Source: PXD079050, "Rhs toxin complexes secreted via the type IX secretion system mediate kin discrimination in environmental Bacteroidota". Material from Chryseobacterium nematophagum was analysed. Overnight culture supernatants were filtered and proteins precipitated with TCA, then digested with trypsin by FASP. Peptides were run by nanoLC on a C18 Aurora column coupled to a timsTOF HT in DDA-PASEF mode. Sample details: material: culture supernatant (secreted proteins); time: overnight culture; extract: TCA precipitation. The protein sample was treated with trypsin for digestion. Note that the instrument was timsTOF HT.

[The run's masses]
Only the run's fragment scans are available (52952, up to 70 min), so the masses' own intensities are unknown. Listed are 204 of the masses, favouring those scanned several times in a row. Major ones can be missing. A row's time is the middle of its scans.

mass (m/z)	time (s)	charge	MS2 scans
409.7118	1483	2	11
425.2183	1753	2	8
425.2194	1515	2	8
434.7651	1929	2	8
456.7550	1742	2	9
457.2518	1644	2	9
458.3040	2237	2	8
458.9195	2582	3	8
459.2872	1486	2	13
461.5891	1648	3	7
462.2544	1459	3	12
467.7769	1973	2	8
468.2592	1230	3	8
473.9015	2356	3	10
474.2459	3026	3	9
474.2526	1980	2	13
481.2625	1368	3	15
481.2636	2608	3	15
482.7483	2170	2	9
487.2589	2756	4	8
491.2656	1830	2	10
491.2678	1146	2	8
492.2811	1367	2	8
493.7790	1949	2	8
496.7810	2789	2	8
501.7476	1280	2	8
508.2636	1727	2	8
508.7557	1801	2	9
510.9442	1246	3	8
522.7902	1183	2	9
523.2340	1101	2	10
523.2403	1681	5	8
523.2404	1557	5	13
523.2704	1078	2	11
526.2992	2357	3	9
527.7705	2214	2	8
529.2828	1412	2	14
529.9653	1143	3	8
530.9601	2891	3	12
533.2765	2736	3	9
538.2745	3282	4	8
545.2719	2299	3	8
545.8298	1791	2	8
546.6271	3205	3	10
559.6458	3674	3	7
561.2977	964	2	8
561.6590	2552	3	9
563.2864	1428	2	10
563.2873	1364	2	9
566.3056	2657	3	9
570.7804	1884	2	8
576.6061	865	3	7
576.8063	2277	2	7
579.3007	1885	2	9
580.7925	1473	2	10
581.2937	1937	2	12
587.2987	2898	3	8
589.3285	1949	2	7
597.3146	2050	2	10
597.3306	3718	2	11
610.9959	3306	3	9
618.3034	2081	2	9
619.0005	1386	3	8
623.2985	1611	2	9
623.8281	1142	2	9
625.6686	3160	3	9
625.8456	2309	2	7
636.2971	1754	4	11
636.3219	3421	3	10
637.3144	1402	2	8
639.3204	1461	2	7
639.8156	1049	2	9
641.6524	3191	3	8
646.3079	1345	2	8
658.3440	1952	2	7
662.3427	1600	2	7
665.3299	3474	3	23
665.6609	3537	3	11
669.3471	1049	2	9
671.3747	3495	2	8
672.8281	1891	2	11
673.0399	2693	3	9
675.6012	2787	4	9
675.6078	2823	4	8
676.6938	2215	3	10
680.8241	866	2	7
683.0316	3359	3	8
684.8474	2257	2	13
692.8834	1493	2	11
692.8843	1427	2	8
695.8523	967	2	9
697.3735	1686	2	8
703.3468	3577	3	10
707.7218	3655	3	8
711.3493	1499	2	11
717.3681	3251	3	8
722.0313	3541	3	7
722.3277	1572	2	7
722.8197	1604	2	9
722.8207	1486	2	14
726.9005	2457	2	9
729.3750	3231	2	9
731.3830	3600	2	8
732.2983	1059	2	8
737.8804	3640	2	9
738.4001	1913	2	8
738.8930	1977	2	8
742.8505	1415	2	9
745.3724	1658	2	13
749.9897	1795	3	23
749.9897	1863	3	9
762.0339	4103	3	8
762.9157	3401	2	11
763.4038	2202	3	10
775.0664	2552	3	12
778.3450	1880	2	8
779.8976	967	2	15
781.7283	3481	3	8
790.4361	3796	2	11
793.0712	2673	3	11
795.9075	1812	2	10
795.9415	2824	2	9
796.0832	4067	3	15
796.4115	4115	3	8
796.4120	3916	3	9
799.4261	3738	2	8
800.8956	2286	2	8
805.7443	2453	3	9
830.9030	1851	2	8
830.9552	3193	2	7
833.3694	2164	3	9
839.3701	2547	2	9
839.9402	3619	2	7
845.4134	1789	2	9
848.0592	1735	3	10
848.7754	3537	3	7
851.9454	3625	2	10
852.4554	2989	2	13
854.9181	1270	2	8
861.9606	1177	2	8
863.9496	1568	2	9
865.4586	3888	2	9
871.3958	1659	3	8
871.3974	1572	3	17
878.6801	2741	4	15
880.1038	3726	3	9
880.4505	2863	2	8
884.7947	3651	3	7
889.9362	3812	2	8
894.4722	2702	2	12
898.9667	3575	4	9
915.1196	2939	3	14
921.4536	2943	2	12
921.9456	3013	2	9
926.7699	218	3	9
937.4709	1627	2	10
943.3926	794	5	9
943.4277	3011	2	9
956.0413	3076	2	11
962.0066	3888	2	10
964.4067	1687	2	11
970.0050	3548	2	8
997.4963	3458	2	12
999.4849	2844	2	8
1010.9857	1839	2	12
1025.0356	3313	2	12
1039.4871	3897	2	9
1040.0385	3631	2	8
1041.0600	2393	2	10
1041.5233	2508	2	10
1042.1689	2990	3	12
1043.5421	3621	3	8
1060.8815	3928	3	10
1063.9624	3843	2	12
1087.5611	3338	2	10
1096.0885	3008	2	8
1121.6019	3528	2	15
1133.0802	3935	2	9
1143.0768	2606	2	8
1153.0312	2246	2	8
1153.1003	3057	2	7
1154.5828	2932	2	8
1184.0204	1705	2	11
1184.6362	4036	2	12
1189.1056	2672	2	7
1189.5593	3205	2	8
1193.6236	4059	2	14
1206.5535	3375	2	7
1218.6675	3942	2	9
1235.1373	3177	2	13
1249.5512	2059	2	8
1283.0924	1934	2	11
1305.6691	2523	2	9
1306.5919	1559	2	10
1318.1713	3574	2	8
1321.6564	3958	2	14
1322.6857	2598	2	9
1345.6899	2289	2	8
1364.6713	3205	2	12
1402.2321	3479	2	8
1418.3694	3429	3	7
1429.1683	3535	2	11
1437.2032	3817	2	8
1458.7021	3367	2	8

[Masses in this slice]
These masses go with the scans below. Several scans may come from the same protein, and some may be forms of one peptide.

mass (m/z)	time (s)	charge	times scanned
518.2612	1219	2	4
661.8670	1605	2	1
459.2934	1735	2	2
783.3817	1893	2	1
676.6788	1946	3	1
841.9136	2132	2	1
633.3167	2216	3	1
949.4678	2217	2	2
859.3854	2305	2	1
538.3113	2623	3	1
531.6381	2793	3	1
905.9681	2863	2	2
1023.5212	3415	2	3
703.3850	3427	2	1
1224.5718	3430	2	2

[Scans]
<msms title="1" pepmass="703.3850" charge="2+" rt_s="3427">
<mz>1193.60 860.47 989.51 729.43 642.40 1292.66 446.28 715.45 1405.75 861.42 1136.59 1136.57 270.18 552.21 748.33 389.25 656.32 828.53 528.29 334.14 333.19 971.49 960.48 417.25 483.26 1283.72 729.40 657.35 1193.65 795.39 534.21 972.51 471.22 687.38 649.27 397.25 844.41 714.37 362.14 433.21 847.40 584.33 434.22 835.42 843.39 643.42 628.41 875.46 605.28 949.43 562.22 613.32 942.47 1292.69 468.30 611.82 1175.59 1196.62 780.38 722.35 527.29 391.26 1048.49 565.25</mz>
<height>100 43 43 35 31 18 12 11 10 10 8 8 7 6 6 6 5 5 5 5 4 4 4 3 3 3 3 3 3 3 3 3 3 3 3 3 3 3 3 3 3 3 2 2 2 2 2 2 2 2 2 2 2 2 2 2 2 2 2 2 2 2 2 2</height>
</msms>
Candidate: IVGFEMSPVLWK
P(correct): 99%
Labelled peaks:
ion	m/z
b3	270.18
y2	333.19
a4	389.25
int SPVL	397.25
b4	417.25
int VGFE	433.21
y3	446.28
b5-18	528.29
y5	642.40
y6	729.43
y7	860.47
b8	861.42
b9-18	942.47
b9	960.48
y8-18	971.49
y8	989.51
y9	1136.59
y10-18	1175.59
y10	1193.60
y11	1292.66
parent	1405.75

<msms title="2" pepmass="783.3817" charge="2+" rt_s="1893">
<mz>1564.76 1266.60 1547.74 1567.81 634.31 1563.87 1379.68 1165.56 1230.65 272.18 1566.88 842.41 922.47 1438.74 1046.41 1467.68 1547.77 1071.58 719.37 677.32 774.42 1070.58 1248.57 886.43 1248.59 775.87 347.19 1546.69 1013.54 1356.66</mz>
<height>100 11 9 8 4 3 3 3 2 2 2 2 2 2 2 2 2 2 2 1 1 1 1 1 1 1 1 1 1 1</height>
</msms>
Candidate: WITDQDKNAFAEK
P(correct): 90%
Labelled peaks:
ion	m/z
a2	272.18
y3	347.19
y8	922.47
y10	1165.56
y11-18	1248.59
y11	1266.60
y12	1379.68

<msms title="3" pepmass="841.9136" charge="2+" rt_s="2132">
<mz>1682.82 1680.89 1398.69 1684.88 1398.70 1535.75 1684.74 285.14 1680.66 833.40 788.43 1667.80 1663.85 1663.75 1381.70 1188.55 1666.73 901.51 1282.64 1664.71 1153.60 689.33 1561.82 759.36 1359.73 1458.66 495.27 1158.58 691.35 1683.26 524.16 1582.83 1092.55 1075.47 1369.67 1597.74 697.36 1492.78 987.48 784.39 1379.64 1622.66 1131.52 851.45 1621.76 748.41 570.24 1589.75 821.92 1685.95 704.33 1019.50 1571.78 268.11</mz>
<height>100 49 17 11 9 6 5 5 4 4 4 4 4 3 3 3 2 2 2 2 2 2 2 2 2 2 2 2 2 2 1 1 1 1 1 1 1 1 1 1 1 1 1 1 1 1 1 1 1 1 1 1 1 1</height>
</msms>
Candidate: FHPIIQDVEENADR
P(correct): 90%
Labelled peaks:
ion	m/z
b2	285.14
b4	495.27
parent-17^2+	833.40
b7	851.45
y9	1075.47
y10	1188.55
y12	1398.69
y13	1535.75
parent	1682.82

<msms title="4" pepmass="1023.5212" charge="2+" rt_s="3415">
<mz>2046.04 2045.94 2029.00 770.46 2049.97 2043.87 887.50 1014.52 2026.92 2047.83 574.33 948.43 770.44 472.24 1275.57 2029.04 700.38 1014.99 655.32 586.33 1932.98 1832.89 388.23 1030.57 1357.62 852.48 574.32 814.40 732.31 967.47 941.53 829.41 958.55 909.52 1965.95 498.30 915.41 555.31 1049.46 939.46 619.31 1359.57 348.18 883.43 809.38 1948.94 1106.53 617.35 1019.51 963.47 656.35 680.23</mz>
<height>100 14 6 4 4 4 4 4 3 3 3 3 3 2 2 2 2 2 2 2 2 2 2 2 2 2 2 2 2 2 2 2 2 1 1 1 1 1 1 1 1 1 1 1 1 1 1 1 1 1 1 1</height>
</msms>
Candidate: LPFDLNEFEGNPVSVGVGR
P(correct): 90%
Labelled peaks:
ion	m/z
y4	388.23
y6	574.33
b5	586.33
b6	700.38
y8	770.46
b7	829.41
y10	941.53
parent-18^2+	1014.52
parent-17^2+	1014.99
y18	1932.98
parent	2046.04

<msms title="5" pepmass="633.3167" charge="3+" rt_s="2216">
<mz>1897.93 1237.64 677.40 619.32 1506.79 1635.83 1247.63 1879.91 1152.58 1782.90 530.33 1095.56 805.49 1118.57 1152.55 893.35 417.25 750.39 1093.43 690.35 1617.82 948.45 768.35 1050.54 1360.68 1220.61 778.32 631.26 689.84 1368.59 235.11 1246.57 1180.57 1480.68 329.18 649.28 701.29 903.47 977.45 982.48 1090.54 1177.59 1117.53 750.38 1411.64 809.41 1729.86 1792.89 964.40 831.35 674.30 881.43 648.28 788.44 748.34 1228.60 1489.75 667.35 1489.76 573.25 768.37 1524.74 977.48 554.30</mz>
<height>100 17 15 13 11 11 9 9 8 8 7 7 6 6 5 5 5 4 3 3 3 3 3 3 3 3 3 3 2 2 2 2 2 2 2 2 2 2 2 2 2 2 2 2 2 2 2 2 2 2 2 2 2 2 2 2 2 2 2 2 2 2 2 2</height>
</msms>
Candidate: DFEKEEDAEKFLAQAK
P(correct): 99%
Labelled peaks:
ion	m/z
a2	235.11
y3-17	329.18
y4	417.25
y5	530.33
b5-18	631.26
b5	649.28
y6	677.40
y12^2+	689.84
y12^2+ isotope	690.35
b13-17^2+	768.35
b6	778.32
y7	805.49
y14-18^2+	809.41
b7	893.35
b8	964.40
b9	1093.43
y12-18	1360.68
b11	1368.59
y13-17	1489.76
y13	1506.79
y14-18	1617.82
y14	1635.83
y15	1782.90

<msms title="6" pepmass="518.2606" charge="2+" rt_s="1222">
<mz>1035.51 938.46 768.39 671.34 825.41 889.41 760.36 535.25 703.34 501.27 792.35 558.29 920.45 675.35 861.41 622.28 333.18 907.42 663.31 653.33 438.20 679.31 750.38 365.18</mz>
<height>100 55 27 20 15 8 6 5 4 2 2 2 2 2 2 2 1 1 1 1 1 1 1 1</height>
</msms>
Candidate: TLASQMAN(deam)AK
P(correct): 25%
Runners-up: GKVTDVC(cam)EK [10%]; something unlisted [65%]
Different peptides fit this precursor.
Labelled peaks (first sequence):
ion	m/z
y3	333.18
b5	501.27
y5	535.25
y6	663.31
a7	675.35
b7	703.34
a9	861.41
b9	889.41
parent	1035.51

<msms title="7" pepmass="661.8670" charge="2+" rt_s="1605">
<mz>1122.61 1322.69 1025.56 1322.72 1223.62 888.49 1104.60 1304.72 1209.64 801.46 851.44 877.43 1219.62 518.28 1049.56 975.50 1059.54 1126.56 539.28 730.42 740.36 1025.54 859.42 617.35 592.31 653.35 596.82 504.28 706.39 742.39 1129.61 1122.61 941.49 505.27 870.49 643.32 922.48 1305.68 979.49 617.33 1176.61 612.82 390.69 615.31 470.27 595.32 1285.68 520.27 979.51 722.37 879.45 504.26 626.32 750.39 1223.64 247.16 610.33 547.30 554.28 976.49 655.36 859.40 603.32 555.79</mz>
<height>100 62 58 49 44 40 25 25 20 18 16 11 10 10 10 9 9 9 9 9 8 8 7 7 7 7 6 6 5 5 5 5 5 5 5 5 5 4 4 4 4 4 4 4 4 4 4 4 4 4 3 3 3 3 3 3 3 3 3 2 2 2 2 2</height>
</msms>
Candidate: LSPHSAIFSHVK
P(correct): 99%
Labelled peaks:
ion	m/z
y4	470.27
b5-18	504.26
y9-18^2+	504.28
b10^2+	539.28
y5	617.35
parent-17^2+	653.35
b7	706.39
y6	730.42
y7	801.46
y8-18	870.49
y8	888.49
b9-18	922.48
y9	1025.56
b10-18	1059.54
y10-18	1104.60
y10	1122.61
b11	1176.61
y11	1209.64
parent	1322.72

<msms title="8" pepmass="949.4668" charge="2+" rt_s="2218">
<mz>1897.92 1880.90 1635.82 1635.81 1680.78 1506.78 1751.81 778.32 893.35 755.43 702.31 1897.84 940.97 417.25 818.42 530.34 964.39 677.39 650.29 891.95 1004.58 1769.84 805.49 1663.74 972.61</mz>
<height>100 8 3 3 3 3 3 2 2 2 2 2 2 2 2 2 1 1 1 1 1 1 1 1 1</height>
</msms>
The same neutral mass as scan 5, in a different charge state and at about the same time. The peaks in common include scan 5's b7, b8, y4, y5, y6, y7, y13 and y14.
Candidate: DFEKEEDAEKFLAQAK
P(correct): 99%
Labelled peaks:
ion	m/z
y4	417.25
y5	530.34
y6	677.39
b6	778.32
y7	805.49
y14^2+	818.42
y15^2+	891.95
b7	893.35
b8	964.39
y13	1506.78
y14	1635.82
b14-17	1663.74
b14	1680.78
b15	1751.81
parent	1897.92

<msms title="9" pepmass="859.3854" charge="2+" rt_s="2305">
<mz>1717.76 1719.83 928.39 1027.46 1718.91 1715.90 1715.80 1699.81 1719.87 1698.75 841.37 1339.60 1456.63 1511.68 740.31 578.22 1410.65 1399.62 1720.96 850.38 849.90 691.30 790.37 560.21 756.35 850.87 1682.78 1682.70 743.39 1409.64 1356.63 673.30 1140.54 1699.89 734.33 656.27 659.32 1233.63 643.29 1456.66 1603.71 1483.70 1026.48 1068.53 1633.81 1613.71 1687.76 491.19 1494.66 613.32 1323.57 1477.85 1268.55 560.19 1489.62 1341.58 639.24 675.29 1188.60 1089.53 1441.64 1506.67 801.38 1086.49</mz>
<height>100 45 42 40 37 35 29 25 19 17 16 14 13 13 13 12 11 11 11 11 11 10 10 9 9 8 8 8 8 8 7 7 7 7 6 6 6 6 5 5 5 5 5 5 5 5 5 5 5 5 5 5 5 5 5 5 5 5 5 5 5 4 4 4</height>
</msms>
Candidate: NFNDSIVSTSDEDFK
P(correct): 99%
Labelled peaks:
ion	m/z
b4	491.19
b5-18	560.21
b5	578.22
b6-18	673.30
b6	691.30
y6	740.31
b7	790.37
y7	841.37
parent-18^2+	850.38
parent-17^2+	850.87
y8	928.39
y9	1027.46
y10	1140.54
y13	1456.63
y14	1603.71
parent	1717.76

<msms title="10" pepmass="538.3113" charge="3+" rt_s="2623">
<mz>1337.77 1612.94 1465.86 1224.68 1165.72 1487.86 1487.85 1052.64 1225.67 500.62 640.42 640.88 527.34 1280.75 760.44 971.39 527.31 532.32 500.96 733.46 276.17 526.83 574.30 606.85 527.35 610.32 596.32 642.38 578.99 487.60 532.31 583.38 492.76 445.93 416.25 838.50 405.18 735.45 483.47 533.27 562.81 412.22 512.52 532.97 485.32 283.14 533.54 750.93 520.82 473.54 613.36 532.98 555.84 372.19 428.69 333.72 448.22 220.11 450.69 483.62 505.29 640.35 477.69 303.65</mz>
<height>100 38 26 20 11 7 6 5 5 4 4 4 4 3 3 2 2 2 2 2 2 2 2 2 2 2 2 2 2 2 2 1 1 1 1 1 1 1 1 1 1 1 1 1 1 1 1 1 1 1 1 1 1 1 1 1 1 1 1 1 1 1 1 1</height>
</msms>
Candidate: FQLHLKNIETLEK
P(correct): 25%
Runners-up: something unlisted [75%]
Labelled peaks:
ion	m/z
b3-17	372.19
parent-18^3+	532.31
b10	1224.68
b11	1337.77
y12	1465.86

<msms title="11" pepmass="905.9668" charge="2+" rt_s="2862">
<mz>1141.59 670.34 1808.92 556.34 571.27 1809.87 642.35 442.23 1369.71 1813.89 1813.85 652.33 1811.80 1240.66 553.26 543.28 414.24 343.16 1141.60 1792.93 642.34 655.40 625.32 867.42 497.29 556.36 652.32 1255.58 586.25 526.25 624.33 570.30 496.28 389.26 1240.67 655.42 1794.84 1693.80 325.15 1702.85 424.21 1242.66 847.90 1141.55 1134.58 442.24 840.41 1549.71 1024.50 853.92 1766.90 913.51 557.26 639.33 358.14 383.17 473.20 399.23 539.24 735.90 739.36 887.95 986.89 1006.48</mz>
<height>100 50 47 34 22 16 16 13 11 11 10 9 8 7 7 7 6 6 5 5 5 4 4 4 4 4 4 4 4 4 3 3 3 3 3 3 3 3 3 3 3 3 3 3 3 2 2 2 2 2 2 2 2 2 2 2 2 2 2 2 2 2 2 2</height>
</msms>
Candidate: GDLGVEVPMEEVPAIQK
P(correct): 90%
Labelled peaks:
ion	m/z
b4-18	325.15
b4	343.16
int PME	358.14
int LGVE	399.23
a5	414.24
b5-18	424.21
b5	442.23
a6	543.28
b6-18	553.26
y5	556.34
b6	571.27
int PMEEV	586.25
a7	642.35
b7-18	652.33
y6	655.42
b7	670.34
y8	913.51
y10	1141.59
y11	1240.66
b12	1255.58
y12	1369.71

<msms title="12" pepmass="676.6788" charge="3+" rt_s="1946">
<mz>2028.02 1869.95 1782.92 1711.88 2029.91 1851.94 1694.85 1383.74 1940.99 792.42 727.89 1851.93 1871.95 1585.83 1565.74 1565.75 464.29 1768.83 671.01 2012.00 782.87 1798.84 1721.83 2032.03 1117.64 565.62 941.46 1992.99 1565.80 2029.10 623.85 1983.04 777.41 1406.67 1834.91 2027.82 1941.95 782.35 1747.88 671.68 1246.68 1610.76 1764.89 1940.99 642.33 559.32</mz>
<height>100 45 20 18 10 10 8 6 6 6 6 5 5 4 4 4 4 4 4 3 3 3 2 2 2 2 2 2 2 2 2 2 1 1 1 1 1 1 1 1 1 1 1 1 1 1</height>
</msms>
Candidate: SASAQEAHEAIRPTDFGLK
P(correct): 99%
Labelled peaks:
ion	m/z
y4	464.29
y10^2+	559.32
y11^2+	623.85
parent-17^3+	671.01
y13^2+	727.89
y7	777.41
b8	782.35
b15^2+	782.87
y14^2+	792.42
b18^2+	941.46
y10	1117.64
y11	1246.68
y12	1383.74
y14-18	1565.80
y15-17	1694.85
y15	1711.88
y16-18	1764.89
b17	1768.83
y16	1782.92
y17-18	1851.93
y17	1869.95
y18	1940.99
parent	2028.02

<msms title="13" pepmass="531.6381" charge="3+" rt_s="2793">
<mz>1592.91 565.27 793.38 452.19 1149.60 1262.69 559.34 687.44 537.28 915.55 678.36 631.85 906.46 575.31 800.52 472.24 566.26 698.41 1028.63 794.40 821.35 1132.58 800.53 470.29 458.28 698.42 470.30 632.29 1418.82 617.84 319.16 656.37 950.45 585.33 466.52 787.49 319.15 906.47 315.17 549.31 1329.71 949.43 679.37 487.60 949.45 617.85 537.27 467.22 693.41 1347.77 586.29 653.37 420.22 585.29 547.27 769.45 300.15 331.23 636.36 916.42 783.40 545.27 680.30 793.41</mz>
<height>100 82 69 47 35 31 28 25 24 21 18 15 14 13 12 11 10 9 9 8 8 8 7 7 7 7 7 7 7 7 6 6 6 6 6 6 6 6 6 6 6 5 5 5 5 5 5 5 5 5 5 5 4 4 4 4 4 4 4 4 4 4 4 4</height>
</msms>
Candidate: HAQDIIDLKDLIAK
P(correct): 99%
Labelled peaks:
ion	m/z
b3-18	319.15
y3	331.23
b4	452.19
y8^2+	458.28
int DLKD	472.24
a5	537.28
b5-18	547.27
y5	559.34
b5	565.27
b10^2+	575.31
b11^2+	631.85
b6	678.36
b12-18^2+	679.37
y6	687.44
b7	793.38
y7	800.52
b8	906.47
y8	915.55
y9	1028.63
b10-17	1132.58
b10	1149.60
b11	1262.69
parent	1592.91

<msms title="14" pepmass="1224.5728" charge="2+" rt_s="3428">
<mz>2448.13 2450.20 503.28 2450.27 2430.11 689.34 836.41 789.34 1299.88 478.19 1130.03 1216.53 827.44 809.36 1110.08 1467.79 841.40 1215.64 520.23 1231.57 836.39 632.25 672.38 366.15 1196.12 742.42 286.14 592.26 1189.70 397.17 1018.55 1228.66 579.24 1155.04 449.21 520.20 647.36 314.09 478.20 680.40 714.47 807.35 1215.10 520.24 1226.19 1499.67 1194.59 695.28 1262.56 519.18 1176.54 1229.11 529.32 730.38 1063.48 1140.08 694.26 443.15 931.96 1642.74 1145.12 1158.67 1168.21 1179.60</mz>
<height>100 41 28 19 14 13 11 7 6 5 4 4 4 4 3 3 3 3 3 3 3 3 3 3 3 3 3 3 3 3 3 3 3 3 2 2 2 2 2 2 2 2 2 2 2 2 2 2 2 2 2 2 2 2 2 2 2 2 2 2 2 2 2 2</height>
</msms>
Candidate: SQDFESINDSFTQLFGEPTSAK
P(correct): 90%
Labelled peaks:
ion	m/z
b4	478.19
y5	503.28
y7	689.34
b6	694.26
b7-18	789.34
b7	807.35
y8	836.41

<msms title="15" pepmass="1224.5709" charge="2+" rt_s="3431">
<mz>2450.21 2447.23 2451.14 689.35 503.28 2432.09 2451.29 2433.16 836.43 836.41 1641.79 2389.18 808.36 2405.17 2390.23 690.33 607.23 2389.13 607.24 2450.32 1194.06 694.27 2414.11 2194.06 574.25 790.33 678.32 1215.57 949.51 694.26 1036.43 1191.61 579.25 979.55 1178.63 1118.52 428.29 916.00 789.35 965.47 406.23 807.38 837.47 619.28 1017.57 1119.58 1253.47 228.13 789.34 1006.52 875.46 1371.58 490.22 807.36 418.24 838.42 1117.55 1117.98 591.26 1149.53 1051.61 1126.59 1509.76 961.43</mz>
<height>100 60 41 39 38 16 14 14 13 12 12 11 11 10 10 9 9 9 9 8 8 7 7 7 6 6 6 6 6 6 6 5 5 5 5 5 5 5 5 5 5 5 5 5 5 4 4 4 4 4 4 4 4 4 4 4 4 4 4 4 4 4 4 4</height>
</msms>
Same precursor as scan 14 and at about the same time. The peaks in common include scan 14's b6, b7, y5, y7 and y8.
Candidate: SQDFESINDSFTQLFGEPTSAK
P(correct): 90%
Labelled peaks:
ion	m/z
y4	406.23
y5	503.28
a5	579.25
b5	607.24
y7	689.35
b6	694.27
b7-18	789.34
b7-17	790.33
b7	807.36
y8	836.41
y9	949.51
b9	1036.43
y11	1178.63
parent-18^2+	1215.57
b12	1371.58
y14-18	1509.76
y15	1641.79

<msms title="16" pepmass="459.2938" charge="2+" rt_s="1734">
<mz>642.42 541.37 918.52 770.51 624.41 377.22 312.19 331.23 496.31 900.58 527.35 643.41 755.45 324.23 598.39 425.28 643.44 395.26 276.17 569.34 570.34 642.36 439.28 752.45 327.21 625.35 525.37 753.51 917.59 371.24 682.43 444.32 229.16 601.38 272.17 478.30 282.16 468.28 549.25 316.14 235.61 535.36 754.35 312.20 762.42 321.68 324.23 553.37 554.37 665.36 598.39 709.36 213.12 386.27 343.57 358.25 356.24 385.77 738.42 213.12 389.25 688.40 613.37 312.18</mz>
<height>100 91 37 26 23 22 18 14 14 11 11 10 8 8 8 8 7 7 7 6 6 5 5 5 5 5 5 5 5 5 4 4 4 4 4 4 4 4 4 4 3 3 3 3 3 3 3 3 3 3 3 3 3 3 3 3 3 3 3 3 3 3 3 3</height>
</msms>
Candidate: FKTPIIAK
P(correct): 99%
Labelled peaks:
ion	m/z
b2	276.17
int TPI	312.19
int PII	324.23
y3	331.23
b3	377.22
int TPII	425.28
y4	444.32
y5	541.37
b5-18	569.34
b5-17	570.34
y6-18	624.41
y6	642.42
b6-18	682.43
y7	770.51
parent	917.59

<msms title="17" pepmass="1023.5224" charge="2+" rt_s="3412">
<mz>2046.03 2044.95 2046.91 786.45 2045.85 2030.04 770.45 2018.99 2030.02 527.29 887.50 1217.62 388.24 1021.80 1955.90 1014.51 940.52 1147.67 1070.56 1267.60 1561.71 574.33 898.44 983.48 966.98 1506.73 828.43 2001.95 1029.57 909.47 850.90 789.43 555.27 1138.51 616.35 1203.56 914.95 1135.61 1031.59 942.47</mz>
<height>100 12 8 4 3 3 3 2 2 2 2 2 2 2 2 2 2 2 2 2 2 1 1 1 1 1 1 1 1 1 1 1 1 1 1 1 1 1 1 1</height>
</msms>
The same precursor as scan 4 and at about the same time. The peaks in common include scan 4's y4, y6 and y8.
Candidate: LPFDLNEFEGNPVSVGVGR
P(correct): 90%
Labelled peaks:
ion	m/z
y4	388.24
y6	574.33
y8	770.45
y18^2+	966.98
parent-18^2+	1014.51
y11	1070.56
y12	1217.62
parent	2046.03

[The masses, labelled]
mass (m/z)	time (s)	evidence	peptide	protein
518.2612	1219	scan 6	TLASQMAN(deam)AK (only a guess)	topA, if the peptide is right
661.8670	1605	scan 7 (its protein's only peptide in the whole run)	LSPHSAIFSHVK	NAD(P)/FAD-dependent oxidoreductase (A0A3M7TF51) (rests on one peptide)
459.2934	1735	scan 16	FKTPIIAK	pyk
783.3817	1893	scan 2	WITDQDKNAFAEK	topA
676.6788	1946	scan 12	SASAQEAHEAIRPTDFGLK	topA
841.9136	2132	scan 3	FHPIIQDVEENADR	topA
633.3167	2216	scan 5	DFEKEEDAEKFLAQAK	topA
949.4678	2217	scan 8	DFEKEEDAEKFLAQAK	topA
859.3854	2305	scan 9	NFNDSIVSTSDEDFK	DUF4919 domain-containing protein (A0A3M7LFJ0)
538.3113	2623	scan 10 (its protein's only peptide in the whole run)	FQLHLKNIETLEK (only a guess)	Uncharacterized protein (A0A3M7LCM1), if the peptide is right (rests on one peptide)
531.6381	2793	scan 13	HAQDIIDLKDLIAK	pyk
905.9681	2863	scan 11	GDLGVEVPMEEVPAIQK	pyk
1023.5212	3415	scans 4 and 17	LPFDLNEFEGNPVSVGVGR	topA
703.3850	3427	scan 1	IVGFEMSPVLWK	topA
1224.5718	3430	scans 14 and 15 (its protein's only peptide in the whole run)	SQDFESINDSFTQLFGEPTSAK	Uncharacterized protein (A0A3M7LCF1) (rests on one peptide)

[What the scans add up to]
- Scans 1, 2, 3, 4, 5, 8, 12 and 17: 6 peptides of DNA topoisomerase 1 (topA, A0A3M7LCM6). These scans cover residues 144-155, 211-226, 321-339, 568-581, 645-663 and 816-828 of its 853 residues. Scan 6 may belong here too.
- Scans 11, 13 and 16: 3 peptides of Pyruvate kinase (pyk, A0A3M7L7T1). These scans cover residues 198-211, 217-224 and 249-265 of its 481 residues.